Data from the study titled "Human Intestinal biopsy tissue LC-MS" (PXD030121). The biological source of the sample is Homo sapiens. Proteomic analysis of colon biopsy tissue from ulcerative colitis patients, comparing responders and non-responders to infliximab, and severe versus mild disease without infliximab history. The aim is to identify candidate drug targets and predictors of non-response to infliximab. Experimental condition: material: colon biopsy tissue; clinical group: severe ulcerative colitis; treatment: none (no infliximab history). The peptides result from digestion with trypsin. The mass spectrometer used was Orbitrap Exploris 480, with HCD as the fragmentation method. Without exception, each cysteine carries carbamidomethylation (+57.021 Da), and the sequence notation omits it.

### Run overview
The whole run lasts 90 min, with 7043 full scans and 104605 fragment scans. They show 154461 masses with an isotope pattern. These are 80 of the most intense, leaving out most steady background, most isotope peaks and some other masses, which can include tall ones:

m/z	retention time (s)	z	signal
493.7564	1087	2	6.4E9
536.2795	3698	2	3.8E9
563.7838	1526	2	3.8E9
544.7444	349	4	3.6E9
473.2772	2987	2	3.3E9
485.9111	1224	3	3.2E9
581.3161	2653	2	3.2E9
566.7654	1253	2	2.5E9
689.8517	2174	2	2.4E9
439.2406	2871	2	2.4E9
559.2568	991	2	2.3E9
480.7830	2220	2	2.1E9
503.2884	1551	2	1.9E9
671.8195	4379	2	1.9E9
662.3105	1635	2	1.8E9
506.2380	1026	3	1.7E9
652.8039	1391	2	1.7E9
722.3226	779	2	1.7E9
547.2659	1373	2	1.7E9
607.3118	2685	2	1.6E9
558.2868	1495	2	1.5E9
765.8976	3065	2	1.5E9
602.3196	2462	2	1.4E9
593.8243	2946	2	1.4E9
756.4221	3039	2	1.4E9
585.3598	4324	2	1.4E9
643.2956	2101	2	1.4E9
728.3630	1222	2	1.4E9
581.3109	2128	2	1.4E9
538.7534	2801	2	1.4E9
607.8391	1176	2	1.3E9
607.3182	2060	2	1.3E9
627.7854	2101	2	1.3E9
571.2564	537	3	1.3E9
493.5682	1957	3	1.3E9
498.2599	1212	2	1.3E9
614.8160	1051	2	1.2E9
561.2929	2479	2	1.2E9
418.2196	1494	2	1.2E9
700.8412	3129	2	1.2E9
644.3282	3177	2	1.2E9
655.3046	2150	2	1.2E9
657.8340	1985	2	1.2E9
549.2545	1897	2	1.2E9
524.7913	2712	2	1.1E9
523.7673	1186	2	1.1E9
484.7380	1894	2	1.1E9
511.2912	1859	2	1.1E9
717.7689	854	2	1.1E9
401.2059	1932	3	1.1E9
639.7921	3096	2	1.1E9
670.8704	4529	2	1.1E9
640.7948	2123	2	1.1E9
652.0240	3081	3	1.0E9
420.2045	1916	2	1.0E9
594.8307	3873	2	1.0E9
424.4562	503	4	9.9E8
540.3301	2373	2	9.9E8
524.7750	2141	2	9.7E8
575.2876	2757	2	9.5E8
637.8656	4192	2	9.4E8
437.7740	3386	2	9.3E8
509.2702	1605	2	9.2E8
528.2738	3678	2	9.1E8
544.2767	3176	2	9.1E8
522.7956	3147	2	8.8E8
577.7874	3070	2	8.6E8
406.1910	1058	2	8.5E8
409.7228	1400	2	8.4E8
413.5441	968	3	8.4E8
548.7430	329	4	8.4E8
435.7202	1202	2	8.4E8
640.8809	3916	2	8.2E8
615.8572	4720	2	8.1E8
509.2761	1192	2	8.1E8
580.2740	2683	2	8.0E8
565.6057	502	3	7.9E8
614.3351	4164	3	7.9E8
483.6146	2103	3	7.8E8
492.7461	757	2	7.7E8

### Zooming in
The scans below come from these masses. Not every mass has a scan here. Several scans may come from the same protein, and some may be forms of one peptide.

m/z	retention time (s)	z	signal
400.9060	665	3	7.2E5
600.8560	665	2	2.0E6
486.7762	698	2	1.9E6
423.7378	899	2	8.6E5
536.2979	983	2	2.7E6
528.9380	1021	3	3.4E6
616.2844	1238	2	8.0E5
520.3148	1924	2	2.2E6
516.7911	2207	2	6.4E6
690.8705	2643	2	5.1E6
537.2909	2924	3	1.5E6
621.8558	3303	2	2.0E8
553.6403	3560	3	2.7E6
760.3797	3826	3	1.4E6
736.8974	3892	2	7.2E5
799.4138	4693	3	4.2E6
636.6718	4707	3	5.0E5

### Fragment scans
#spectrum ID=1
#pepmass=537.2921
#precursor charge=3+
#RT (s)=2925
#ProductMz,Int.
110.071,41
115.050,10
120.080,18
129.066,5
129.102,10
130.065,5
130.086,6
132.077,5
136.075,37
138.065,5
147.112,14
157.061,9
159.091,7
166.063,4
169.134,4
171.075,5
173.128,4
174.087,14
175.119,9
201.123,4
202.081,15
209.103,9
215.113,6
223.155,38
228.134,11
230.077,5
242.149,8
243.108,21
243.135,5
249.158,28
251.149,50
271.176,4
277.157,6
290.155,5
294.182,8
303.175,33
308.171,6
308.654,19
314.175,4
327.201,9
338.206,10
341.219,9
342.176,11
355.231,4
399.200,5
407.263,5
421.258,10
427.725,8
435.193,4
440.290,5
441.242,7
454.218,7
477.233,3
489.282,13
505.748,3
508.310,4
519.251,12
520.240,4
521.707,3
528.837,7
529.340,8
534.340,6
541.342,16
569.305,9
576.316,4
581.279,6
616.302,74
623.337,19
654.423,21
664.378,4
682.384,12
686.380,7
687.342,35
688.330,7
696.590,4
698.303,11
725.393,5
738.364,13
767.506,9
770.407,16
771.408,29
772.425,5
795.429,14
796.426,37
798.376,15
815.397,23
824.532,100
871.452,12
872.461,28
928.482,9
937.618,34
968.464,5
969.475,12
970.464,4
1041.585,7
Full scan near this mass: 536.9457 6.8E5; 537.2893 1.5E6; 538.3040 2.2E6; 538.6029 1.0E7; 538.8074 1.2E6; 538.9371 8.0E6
Ions assigned:
  616.30 y5
  687.34 y6
  303.18 y2
  815.40 y7
  243.11 b3
  308.65 y5(2+)
  798.38 y7-NH3
  682.38 b7
  519.25 y4
  342.18 b4
  115.05 b2
  175.12 y1
  928.48 y8
  341.22 internal-VQL
  327.20 internal-QVV
  569.31 b6
  441.24 b5
  215.11 a3
  399.20 y7-H2O(2+)
  355.23 internal-QLL
  576.32 y10-H2O(2+)
  664.38 b7-H2O
Possible identities:
#1 GGQVVQLLQAPTDQR (99%)
Source protein: Protein HIDE1 (HIDE1, A8MVS5)
Another precursor seems to contribute: HLGILGPVIR, charge 2, m/z 537.84; its peaks: b2 251.15, b3 308.17, b4 421.26, b5 534.34, y5 541.34, y6 654.42, y7 767.51, y8 824.53, y9 937.62

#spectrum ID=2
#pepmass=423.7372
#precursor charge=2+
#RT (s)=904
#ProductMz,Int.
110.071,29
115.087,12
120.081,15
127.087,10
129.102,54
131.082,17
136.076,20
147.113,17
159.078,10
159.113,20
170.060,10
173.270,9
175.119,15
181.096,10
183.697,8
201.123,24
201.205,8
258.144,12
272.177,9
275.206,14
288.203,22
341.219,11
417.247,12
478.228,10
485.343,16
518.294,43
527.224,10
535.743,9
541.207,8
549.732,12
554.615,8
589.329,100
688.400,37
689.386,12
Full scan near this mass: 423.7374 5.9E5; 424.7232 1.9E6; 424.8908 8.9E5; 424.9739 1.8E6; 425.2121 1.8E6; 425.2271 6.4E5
Ions assigned:
  589.33 y5
  518.29 y4
  688.40 y6
  288.20 y2
  131.08 a2
  175.12 y1
  417.25 y3
  258.14 b3
  159.08 b2
Possible identities:
#1 ASVATELR (99%)
Source protein: Growth-regulated alpha protein (CXCL1, P09341)

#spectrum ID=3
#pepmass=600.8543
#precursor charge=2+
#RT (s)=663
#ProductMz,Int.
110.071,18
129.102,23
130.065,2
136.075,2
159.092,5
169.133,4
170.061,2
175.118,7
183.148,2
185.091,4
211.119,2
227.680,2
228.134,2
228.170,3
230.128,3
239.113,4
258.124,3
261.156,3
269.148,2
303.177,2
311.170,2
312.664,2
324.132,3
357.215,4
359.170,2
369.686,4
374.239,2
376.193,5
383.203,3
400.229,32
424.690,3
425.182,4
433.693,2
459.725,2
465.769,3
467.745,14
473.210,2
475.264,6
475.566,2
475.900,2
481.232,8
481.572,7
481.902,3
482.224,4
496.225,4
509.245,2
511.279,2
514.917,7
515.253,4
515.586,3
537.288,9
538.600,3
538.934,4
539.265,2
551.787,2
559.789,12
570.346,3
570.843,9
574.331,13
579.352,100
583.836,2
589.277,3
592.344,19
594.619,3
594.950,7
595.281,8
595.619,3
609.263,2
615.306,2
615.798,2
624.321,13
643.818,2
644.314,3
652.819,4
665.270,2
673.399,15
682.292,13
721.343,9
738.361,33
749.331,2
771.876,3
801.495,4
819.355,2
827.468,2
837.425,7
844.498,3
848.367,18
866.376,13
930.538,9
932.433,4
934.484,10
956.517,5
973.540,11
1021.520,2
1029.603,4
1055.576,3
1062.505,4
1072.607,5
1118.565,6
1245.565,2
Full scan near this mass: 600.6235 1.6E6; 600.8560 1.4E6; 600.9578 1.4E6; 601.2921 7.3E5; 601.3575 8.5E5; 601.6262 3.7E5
Ions assigned:
  592.34 p-NH3(2+)
  673.40 y6
  574.33 y5
  973.54 y8
  175.12 y1
  475.26 y4
  956.52 y8-NH3
  376.19 y3
  1072.61 y9
  357.22 b3
  228.17 b2
  844.50 y7
  1055.58 y9-NH3
  359.17 y3-NH3
  827.47 y7-NH3
Possible identities:
#1 KVEK[Carbamyl]VVVSNR (90%)
Source protein: Heat shock protein HSP 90-alpha (HSP90AA1, P07900)

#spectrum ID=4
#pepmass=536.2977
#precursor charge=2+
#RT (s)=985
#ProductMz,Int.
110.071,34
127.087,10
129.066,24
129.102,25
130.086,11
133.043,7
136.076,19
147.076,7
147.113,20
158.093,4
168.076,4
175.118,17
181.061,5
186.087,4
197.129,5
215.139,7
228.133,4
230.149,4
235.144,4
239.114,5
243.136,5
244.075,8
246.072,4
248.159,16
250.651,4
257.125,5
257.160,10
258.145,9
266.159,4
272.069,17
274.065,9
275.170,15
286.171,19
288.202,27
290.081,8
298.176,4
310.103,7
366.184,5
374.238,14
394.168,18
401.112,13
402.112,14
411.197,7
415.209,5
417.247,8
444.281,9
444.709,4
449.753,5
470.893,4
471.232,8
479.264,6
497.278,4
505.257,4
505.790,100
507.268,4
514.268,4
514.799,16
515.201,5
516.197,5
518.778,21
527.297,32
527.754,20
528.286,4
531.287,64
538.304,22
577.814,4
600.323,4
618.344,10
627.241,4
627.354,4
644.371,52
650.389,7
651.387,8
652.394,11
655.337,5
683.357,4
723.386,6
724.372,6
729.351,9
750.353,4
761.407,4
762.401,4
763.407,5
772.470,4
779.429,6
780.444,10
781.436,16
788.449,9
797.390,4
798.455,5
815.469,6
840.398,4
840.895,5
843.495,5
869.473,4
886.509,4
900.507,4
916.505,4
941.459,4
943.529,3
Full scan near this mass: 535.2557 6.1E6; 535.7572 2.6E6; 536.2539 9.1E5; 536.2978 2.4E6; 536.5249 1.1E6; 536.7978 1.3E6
Ions assigned:
  531.29 y4
  644.37 y5
  527.30 p-H2O(2+)
  288.20 y2
  175.12 y1
  417.25 y3
  411.20 b4-NH3
  815.47 y6
  257.13 b3
  239.11 b3-H2O
  168.08 b2-H2O
  886.51 y7
  186.09 b2
  158.09 a2
  943.53 y8
Possible identities:
#1 QGAK[Carbamyl]INEIR (90%)
Source protein: Poly(rC)-binding protein 2 (PCBP2, Q15366)

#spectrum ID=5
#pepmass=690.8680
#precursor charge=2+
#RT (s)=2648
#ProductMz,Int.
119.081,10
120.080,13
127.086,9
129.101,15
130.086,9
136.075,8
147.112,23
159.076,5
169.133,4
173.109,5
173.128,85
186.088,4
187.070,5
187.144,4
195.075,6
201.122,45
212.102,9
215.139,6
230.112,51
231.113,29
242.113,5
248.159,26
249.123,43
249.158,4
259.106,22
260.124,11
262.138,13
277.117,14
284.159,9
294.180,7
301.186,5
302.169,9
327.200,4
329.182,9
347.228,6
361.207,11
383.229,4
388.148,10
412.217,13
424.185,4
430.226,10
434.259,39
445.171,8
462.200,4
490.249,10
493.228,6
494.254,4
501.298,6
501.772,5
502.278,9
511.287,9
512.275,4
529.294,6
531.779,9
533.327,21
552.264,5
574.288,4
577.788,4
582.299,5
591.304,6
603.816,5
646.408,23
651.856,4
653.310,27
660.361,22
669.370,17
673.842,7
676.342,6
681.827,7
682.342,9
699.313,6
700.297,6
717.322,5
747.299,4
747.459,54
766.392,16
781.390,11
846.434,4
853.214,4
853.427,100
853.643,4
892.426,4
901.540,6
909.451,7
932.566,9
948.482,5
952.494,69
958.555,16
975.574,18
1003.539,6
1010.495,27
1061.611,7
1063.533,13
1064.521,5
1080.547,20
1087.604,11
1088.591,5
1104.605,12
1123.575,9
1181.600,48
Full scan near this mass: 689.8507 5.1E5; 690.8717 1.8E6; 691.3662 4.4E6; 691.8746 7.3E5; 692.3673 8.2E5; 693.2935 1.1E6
Ions assigned:
  747.46 y7
  249.12 a2
  434.26 y4
  248.16 y2
  646.41 y6
  147.11 y1
  259.11 b2-H2O
  533.33 y5
  975.57 y9
  958.56 y9-NH3
  129.10 y1-H2O
  277.12 b2
  120.08 imm. F
  1087.60 y10-NH3
  388.15 b3-H2O
  130.09 y1-NH3
  445.17 b4-H2O
  347.23 y3
  901.54 y8-NH3
  717.32 b6-H2O
Possible identities:
#1 EFEGK[Carbamyl]TLVSVTK (90%)
Source protein: Heat shock protein HSP 90-alpha (HSP90AA1, P07900) (or a close relative)

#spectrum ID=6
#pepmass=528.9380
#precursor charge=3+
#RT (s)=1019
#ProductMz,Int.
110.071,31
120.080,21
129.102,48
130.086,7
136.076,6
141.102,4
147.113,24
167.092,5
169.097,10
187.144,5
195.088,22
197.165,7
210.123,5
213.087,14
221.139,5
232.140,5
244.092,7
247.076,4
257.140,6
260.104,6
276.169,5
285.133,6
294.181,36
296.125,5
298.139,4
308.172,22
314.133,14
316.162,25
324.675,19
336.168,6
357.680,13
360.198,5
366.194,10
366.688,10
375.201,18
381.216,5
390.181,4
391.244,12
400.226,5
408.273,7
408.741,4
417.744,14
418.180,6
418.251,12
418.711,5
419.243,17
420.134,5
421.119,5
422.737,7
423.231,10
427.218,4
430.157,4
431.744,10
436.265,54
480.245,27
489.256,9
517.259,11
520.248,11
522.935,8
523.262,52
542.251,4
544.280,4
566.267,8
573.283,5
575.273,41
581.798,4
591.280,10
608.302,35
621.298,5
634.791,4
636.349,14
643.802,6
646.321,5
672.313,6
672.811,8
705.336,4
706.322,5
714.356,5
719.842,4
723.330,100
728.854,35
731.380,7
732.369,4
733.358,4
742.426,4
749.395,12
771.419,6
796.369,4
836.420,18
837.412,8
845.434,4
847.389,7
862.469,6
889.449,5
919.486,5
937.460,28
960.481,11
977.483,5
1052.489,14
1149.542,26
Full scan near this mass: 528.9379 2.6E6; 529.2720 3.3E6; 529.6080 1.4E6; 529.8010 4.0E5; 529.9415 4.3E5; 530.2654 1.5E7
Ions assigned:
  723.33 b5
  523.26 p-NH3(3+)
  129.10 y1-H2O
  575.27 y5-H2O
  110.07 imm. H
  147.11 y1
  836.42 b6
  375.20 y6(2+)
  749.40 y6
  431.74 y7(2+)
  423.23 y7-NH3(2+)
  366.69 y6-NH3(2+)
  366.19 y6-H2O(2+)
  522.94 p-H2O(3+)
  731.38 y6-H2O
  130.09 y1-NH3
  422.74 y7-H2O(2+)
  862.47 y7
  136.08 imm. Y
  646.32 y10(2+)
  573.28 y9-NH3(2+)
  418.71 b6(2+)
  581.80 y9(2+)
  732.37 y6-NH3
  719.84 b11(2+)
Possible identities:
#1 RHQ[Deamidated]YHIRAYDPK (25%)
Source protein: Glutamine synthetase (GLUL, P15104), if the peptide is right

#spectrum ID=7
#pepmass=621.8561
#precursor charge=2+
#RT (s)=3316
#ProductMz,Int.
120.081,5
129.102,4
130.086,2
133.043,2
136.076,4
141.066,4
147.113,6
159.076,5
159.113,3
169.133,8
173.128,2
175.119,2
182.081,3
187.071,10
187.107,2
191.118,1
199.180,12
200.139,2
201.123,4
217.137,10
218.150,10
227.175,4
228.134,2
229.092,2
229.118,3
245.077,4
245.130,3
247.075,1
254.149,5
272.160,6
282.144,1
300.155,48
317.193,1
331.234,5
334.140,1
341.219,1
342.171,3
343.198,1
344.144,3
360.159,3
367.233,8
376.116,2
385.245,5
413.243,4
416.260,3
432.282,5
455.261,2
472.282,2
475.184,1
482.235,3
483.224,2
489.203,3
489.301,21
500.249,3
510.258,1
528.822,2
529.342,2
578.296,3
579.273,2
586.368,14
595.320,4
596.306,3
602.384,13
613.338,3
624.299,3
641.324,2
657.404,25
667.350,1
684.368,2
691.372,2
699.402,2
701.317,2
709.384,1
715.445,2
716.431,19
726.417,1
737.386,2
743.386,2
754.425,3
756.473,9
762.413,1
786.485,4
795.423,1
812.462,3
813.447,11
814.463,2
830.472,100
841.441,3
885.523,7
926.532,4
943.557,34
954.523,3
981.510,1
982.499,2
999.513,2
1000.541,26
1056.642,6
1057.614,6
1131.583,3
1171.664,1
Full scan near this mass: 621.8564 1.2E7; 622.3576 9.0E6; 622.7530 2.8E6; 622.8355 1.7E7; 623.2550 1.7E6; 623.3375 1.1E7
Ions assigned:
  830.47 y8
  300.16 b3
  943.56 y9
  489.30 y5
  716.43 y7
  602.38 y6
  199.18 internal-LI-CO
  813.45 y8-NH3
  218.15 y2
  187.07 b2
  147.11 y1
  272.16 a3
  1056.64 y10
  432.28 y4
  331.23 y3
  385.25 a4
  159.08 a2
  129.10 y1-H2O
  926.53 y9-NH3
  227.18 internal-LI
  201.12 y2-NH3
  413.24 b4
  624.30 b6-NH3
  613.34 p-NH3(2+)
  229.12 internal-DL
  812.46 y8-H2O
  455.26 internal-LINN
  130.09 y1-NH3
  228.13 internal-IN
  229.09 internal-NN
  528.82 y10(2+)
  699.40 y7-NH3
  472.28 y9(2+)
  737.39 b7-NH3
  641.32 b6
  200.14 y2-H2O
  1171.66 y11
  341.22 internal-LIN
  510.26 b5-NH3
  282.14 b3-H2O
  343.20 internal-GTIA
Possible identities:
#1 ADLINNLGTIAK (99%)
Source protein: Heat shock protein HSP 90-alpha (HSP90AA1, P07900) (or a close relative)

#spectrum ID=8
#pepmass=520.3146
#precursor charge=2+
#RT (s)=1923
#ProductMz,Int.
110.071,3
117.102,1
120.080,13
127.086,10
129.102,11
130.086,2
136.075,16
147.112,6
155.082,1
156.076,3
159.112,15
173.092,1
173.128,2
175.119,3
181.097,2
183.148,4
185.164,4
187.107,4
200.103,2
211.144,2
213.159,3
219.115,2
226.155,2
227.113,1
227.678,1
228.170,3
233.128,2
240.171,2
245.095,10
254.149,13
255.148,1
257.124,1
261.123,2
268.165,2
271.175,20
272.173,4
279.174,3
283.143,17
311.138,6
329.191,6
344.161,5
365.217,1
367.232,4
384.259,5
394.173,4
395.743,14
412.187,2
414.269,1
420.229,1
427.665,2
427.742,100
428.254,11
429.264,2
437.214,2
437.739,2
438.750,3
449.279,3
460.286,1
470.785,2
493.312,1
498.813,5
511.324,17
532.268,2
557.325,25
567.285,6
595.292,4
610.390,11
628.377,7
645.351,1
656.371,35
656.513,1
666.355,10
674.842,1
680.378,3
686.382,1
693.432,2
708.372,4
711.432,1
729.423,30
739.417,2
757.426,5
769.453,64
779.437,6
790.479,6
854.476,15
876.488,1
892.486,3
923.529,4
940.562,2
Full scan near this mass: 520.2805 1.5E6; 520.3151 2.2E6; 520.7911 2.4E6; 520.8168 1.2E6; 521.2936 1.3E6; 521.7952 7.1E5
Ions assigned:
  769.45 y7
  656.37 y6
  271.18 b2
  254.15 b2-NH3
  428.25 y4
  329.19 y3
  384.26 b3
  367.23 b3-NH3
  923.53 y8-NH3
  272.17 y2
  175.12 y1
  940.56 y8
  693.43 b6-H2O
  470.79 y8(2+)
  255.15 y2-NH3
  711.43 b6
Possible identities:
#1 VK[Carbamyl]IVEVGPR (80%)
#2 [Carbamyl]-VKIVEVGPR (5%)
Localization is not certain.
Source protein: Hydroxymethylglutaryl-CoA lyase, mitochondrial (HMGCL, P35914) (or a close relative)

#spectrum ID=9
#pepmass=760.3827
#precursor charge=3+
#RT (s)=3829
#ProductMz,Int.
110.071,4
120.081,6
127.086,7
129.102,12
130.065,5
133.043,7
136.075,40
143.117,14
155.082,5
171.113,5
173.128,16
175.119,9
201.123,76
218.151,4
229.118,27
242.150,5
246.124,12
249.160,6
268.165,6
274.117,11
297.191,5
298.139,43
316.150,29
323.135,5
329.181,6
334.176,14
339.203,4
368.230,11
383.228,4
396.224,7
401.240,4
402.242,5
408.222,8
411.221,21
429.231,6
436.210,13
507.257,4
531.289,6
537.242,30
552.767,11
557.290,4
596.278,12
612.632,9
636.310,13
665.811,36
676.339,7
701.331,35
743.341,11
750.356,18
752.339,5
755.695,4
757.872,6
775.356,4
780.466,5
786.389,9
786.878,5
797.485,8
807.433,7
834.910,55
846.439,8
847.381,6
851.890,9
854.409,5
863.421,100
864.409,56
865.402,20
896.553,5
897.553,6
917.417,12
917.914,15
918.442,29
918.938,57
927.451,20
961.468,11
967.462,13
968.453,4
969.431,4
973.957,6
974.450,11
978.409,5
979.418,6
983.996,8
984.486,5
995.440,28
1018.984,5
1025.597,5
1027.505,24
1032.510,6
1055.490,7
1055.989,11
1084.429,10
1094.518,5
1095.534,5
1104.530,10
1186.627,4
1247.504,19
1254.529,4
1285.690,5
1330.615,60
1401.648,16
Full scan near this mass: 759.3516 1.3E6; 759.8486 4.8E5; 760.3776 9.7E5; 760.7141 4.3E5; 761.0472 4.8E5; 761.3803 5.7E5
Ions assigned:
  864.41 y7
  537.24 y4
  995.44 y8
  750.36 y6
  636.31 y5
  175.12 y1
  797.49 b7
  133.04 imm. C(cam)
  396.22 b4-H2O
  847.38 y7-NH3
  897.55 b8+i
  1025.60 b9
  896.55 b8
  978.41 y8-NH3
  1094.52 y9
  780.47 b7-NH3
  1254.53 y10
  339.20 b3-H2O
Possible identities:
#1 LKDGK[Carbamyl]LVVECVMNNVTCTR (55%)
#2 LK[Carbamyl]DGKLVVECVMNNVTCTR (30%)
Localization is not certain.
Source protein: Fatty acid-binding protein 5 (FABP5, Q01469)

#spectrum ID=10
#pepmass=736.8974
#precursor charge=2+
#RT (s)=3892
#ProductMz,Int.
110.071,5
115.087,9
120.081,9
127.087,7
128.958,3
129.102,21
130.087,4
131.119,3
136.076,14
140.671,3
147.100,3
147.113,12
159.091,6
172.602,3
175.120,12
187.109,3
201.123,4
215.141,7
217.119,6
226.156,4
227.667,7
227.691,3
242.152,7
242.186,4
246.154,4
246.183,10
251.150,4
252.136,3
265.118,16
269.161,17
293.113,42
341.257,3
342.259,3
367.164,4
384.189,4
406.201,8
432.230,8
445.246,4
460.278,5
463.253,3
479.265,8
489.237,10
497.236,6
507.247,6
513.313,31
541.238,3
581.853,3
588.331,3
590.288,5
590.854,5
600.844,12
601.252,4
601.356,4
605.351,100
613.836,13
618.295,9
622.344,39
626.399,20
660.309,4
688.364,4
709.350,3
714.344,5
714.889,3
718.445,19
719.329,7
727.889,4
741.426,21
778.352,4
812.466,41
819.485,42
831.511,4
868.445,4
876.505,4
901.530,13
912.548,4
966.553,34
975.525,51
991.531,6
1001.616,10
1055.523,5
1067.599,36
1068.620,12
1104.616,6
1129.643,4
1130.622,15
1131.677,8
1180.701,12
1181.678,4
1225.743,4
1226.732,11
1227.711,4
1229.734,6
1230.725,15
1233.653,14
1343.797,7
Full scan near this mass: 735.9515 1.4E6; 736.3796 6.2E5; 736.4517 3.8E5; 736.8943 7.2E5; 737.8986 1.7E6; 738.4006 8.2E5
Ions assigned:
  605.35 y5
  293.11 b2
  819.49 y7
  1067.60 y9
  966.55 y8
  718.45 y6
  265.12 a2
  136.08 imm. Y
  175.12 y1
  1180.70 y10
  489.24 b4-H2O
  120.08 imm. F
  406.20 b3
  507.25 b4
  110.07 imm. H
  590.85 y10(2+)
  727.89 p-H2O(2+)
  868.45 b7
  588.33 y5-NH3
  463.25 internal-ITFT
Possible identities:
#1 YEITFTLPPVHR (99%)
Source protein: Adipose-secreted signaling protein (ADISSP, Q9GZN8)

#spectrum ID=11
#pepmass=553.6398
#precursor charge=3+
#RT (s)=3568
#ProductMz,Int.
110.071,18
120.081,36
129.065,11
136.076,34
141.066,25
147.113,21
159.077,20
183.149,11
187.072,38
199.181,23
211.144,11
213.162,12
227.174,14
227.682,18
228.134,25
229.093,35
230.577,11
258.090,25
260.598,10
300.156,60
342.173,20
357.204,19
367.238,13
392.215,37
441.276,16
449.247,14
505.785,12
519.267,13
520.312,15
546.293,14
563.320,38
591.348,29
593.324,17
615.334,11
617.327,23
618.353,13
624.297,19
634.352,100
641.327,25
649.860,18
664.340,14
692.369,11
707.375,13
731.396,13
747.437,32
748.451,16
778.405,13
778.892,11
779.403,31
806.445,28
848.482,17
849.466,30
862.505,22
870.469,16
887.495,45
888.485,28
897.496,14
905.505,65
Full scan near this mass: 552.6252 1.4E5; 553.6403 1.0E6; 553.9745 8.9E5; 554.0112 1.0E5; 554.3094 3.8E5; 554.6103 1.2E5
Against scan 7, the neutral mass is about 416.20 Da heavier. Recurring here: scan 7's b2, b3, b6 and y1. Moved by the same mass: scan 7's y2 to 634.35 (y6 here), y3 to 747.44 (y7 here), y4 to 848.48 (y8 here), y5 to 905.51 (y9 here).
Ions assigned:
  634.35 y6
  905.51 y9
  300.16 b3
  887.50 y9-H2O
  563.32 y5
  187.07 b2
  392.22 y4
  229.09 internal-NN
  747.44 y7
  888.49 y9-NH3
  228.13 internal-IN
  641.33 b6
  199.18 internal-LI-CO
  617.33 y6-NH3
  147.11 y1
  159.08 a2
  624.30 b6-NH3
  848.48 y8
  227.17 internal-LI
  546.29 y5-NH3
  615.33 y12-NH3(2+)
Possible identities:
#1 ADLINNLGTIAK[Carbamyl]SGTK (90%)
Source protein: Heat shock protein HSP 90-alpha (HSP90AA1, P07900) (or a close relative)

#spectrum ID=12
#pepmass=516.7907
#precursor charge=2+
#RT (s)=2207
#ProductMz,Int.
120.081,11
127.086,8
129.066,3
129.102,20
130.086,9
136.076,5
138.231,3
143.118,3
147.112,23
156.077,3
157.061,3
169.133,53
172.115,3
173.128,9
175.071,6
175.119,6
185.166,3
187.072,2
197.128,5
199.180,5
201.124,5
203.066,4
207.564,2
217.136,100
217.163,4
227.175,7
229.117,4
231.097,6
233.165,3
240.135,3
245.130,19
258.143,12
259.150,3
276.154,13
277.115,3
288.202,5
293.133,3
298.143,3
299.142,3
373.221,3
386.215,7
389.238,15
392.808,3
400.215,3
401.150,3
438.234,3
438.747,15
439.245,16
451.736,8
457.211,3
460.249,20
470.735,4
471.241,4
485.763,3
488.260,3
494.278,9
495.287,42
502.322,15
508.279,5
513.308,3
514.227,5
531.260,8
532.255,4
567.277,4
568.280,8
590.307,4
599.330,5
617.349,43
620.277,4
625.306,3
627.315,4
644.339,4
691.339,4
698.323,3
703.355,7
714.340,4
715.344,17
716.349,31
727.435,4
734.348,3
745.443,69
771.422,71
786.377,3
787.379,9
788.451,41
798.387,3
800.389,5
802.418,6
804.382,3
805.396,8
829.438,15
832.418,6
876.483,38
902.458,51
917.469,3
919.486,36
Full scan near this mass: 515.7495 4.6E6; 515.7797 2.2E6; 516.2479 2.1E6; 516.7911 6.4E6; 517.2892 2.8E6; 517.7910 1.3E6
Ions assigned:
  217.14 a2
  771.42 y6-NH3
  902.46 y7-NH3
  617.35 y5
  788.45 y6
  919.49 y7
  147.11 y1
  460.25 y7(2+)
  129.10 y1-H2O
  245.13 b2
  502.32 y4
  389.24 y3
  276.15 y2
  258.14 y2-H2O
  130.09 y1-NH3
  451.74 y7-NH3(2+)
  531.26 b4
  386.22 y6-NH3(2+)
  227.18 internal-IL
  514.23 b4-NH3
  199.18 internal-IL-CO
  201.12 internal-DI-CO
  599.33 y5-H2O
  508.28 p-NH3(2+)
  644.34 b5
  627.32 b5-NH3
  229.12 internal-DI
  471.24 internal-DILE
  400.22 internal-K[Carbamyl]DI
Possible identities:
#1 IMK[Carbamyl]DILEK (90%)
Source protein: Heat shock protein HSP 90-alpha (HSP90AA1, P07900)

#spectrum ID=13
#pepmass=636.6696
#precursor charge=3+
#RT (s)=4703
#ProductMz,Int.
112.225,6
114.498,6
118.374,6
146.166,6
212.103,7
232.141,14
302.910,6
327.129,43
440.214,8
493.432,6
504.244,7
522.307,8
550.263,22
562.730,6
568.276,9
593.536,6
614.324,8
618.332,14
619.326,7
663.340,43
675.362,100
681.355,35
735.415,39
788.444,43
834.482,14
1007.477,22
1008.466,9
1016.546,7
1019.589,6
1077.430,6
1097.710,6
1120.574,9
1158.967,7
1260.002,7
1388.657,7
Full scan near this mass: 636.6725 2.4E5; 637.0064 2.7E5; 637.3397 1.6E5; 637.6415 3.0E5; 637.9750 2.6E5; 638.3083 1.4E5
Ions assigned:
  675.36 y6
  663.34 b6-H2O
  788.44 y7
  327.13 internal-PND
  681.36 b6
  550.26 b5-H2O
  1007.48 b9
  618.33 y5
  232.14 y2
  568.28 b5
  1120.57 b10
  440.21 internal-IPND
  614.32 y11(2+)
  504.24 b9(2+)
  212.10 internal-PN
  1016.55 y9
Possible identities:
#1 SHELTIPNDLIGCIIGR (99%)
Source protein: Poly(rC)-binding protein 2 (PCBP2, Q15366)

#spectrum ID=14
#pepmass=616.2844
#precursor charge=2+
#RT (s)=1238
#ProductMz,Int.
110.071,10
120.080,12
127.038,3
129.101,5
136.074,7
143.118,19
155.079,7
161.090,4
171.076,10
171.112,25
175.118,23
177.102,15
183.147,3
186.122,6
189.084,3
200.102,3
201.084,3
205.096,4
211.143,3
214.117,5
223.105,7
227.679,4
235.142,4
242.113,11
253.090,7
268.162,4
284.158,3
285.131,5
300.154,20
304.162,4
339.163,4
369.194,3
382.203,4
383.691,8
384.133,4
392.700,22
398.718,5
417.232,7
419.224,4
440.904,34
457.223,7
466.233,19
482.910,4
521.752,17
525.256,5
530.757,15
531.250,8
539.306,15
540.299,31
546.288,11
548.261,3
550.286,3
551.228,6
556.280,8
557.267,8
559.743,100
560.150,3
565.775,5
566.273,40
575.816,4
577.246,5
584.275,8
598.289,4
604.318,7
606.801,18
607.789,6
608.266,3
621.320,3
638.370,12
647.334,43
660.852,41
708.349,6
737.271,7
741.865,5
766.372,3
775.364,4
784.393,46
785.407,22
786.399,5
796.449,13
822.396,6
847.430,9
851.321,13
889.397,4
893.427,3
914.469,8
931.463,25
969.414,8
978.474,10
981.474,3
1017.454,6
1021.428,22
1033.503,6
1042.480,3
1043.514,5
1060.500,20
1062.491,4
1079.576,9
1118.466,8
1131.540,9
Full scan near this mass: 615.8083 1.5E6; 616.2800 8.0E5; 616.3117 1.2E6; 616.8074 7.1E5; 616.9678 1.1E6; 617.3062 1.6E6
Ions assigned:
  559.74 y10(2+)
  175.12 y1
  1021.43 y9
  851.32 y7
  1118.47 y10
  737.27 y6
  551.23 y10-NH3(2+)
  577.25 y5
  268.16 b3
  183.15 a2
  211.14 b2
Possible identities:
#1 IPGLNCCGQGR (99%)
Source protein: Phospholipase D1 (PLD1, Q13393)

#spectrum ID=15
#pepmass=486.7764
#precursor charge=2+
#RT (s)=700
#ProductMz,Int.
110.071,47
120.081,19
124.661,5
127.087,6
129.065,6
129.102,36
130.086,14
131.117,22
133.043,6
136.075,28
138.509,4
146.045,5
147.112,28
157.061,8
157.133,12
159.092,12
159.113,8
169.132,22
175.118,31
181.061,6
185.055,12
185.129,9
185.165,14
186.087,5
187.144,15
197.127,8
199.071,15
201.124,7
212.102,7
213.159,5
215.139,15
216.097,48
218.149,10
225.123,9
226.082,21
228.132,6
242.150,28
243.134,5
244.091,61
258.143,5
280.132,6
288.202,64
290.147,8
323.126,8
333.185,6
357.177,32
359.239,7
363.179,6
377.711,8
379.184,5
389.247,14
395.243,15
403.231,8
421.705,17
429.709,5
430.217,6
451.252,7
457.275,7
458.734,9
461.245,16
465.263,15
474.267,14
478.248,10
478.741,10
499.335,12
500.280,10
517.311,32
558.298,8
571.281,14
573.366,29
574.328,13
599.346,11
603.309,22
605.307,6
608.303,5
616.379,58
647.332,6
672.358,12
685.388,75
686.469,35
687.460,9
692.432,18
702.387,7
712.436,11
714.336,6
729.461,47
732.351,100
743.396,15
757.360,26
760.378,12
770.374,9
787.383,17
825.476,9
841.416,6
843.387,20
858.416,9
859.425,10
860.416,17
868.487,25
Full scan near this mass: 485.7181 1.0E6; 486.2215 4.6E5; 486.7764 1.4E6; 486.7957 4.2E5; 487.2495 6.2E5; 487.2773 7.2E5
Ions assigned:
  244.09 b2
  616.38 y5
  216.10 a2
  729.46 y6
  129.10 y1-H2O
  517.31 y4
  357.18 b3
  147.11 y1
  226.08 b2-H2O
  389.25 y3
  130.09 y1-NH3
  712.44 y6-NH3
  599.35 y5-NH3
  218.15 y2
  500.28 y4-NH3
  201.12 y2-NH3
Possible identities:
#1 NELVQK[Carbamyl]AK (90%)
Source protein: 14-3-3 protein zeta/delta (YWHAZ, P63104)

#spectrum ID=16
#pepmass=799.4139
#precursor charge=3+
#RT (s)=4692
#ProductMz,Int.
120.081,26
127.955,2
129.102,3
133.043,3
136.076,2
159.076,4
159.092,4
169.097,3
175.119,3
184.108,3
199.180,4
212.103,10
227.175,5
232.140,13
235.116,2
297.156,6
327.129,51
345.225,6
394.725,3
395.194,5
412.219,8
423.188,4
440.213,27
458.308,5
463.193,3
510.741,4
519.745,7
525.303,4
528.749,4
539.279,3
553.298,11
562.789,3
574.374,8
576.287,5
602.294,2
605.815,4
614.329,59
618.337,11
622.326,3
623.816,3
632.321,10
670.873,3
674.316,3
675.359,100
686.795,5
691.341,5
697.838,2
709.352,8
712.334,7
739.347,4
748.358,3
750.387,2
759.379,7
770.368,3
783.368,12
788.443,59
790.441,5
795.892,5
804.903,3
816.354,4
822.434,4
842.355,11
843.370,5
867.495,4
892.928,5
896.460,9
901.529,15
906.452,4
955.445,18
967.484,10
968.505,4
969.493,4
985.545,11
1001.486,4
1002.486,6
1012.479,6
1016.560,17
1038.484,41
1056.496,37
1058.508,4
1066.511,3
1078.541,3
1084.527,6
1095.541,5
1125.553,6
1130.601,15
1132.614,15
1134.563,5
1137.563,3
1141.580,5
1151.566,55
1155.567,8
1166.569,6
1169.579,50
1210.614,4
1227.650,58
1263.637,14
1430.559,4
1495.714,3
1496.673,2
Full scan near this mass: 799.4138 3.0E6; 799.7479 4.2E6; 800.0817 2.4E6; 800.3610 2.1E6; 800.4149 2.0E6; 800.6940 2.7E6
Relative to scan 13, this peptide measures about 488.23 Da heavier. Shared peaks include scan 13's y2, y5, y6, y7, y9 and y11(2+). Moved by the same mass, divided by the ion's charge: that scan's b5 to 1056.50 (b10 here), b6 to 1169.58 (b11 here), b9 to 1495.71 (b14 here), b9(2+) to 748.36 (b14(2+) here).
Ions assigned:
  675.36 y6
  614.33 y11(2+)
  788.44 y7
  1227.65 y11
  1151.57 b11-H2O
  327.13 internal-PND
  1169.58 b11
  1038.48 b10-H2O
  1056.50 b10
  440.21 internal-IPND
  955.45 b9
  1016.56 y9
  1130.60 y10
  901.53 y8
  232.14 y2
  842.36 b8
  618.34 y5
  553.30 internal-PNDLI
  212.10 internal-PN
  519.75 b10-H2O(2+)
  345.23 y3
  1141.58 a11
  576.29 b11-H2O(2+)
  227.18 internal-LI
  795.89 b15-H2O(2+)
  458.31 y4
  1210.61 y11-NH3
  159.08 b2
  605.82 y11-NH3(2+)
  739.35 b14-H2O(2+)
  199.18 internal-LI-CO
  528.75 b10(2+)
  748.36 b14(2+)
  1495.71 b14
  175.12 y1
  804.90 b15(2+)
  184.11 internal-PN-CO
  394.73 y7(2+)
  670.87 y12(2+)
  133.04 imm. C(cam)
Possible identities:
#1 SAQTTSHELTIPNDLIGCIIGR (99%)
Source protein: Poly(rC)-binding protein 2 (PCBP2, Q15366)

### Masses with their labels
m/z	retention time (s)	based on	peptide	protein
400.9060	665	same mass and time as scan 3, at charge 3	KVEK[Carbamyl]VVVSNR	HSP90AA1
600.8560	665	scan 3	KVEK[Carbamyl]VVVSNR	HSP90AA1
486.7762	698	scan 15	NELVQK[Carbamyl]AK	YWHAZ
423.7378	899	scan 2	ASVATELR	CXCL1
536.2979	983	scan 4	QGAK[Carbamyl]INEIR	PCBP2
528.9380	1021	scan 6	RHQ[Deamidated]YHIRAYDPK (only a guess)	GLUL, if the peptide is right
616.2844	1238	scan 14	IPGLNCCGQGR	PLD1
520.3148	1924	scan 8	VK[Carbamyl]IVEVGPR (site uncertain)	HMGCL (or a close relative)
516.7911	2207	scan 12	IMK[Carbamyl]DILEK	HSP90AA1
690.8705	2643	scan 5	EFEGK[Carbamyl]TLVSVTK	HSP90AA1 (or a close relative)
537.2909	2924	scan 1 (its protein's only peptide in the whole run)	GGQVVQLLQAPTDQR	HIDE1 (rests on one peptide)
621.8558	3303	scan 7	ADLINNLGTIAK	HSP90AA1 (or a close relative)
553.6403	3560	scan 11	ADLINNLGTIAK[Carbamyl]SGTK	HSP90AA1 (or a close relative)
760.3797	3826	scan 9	LKDGK[Carbamyl]LVVECVMNNVTCTR (site uncertain)	FABP5
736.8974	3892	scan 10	YEITFTLPPVHR	ADISSP
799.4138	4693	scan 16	SAQTTSHELTIPNDLIGCIIGR	PCBP2
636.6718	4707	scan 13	SHELTIPNDLIGCIIGR	PCBP2

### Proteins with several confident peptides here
- Scans 3, 5, 7, 11 and 12: 5 peptides of Heat shock protein HSP 90-alpha (HSP90AA1, P07900). These scans cover residues 101-116, 535-546 and 574-591 of its 732 residues. 3 of the peptides could also come from a close relative.
- Scans 4, 13 and 16: 3 peptides of Poly(rC)-binding protein 2 (PCBP2, Q15366). These scans cover residues 284-314 of its 365 residues.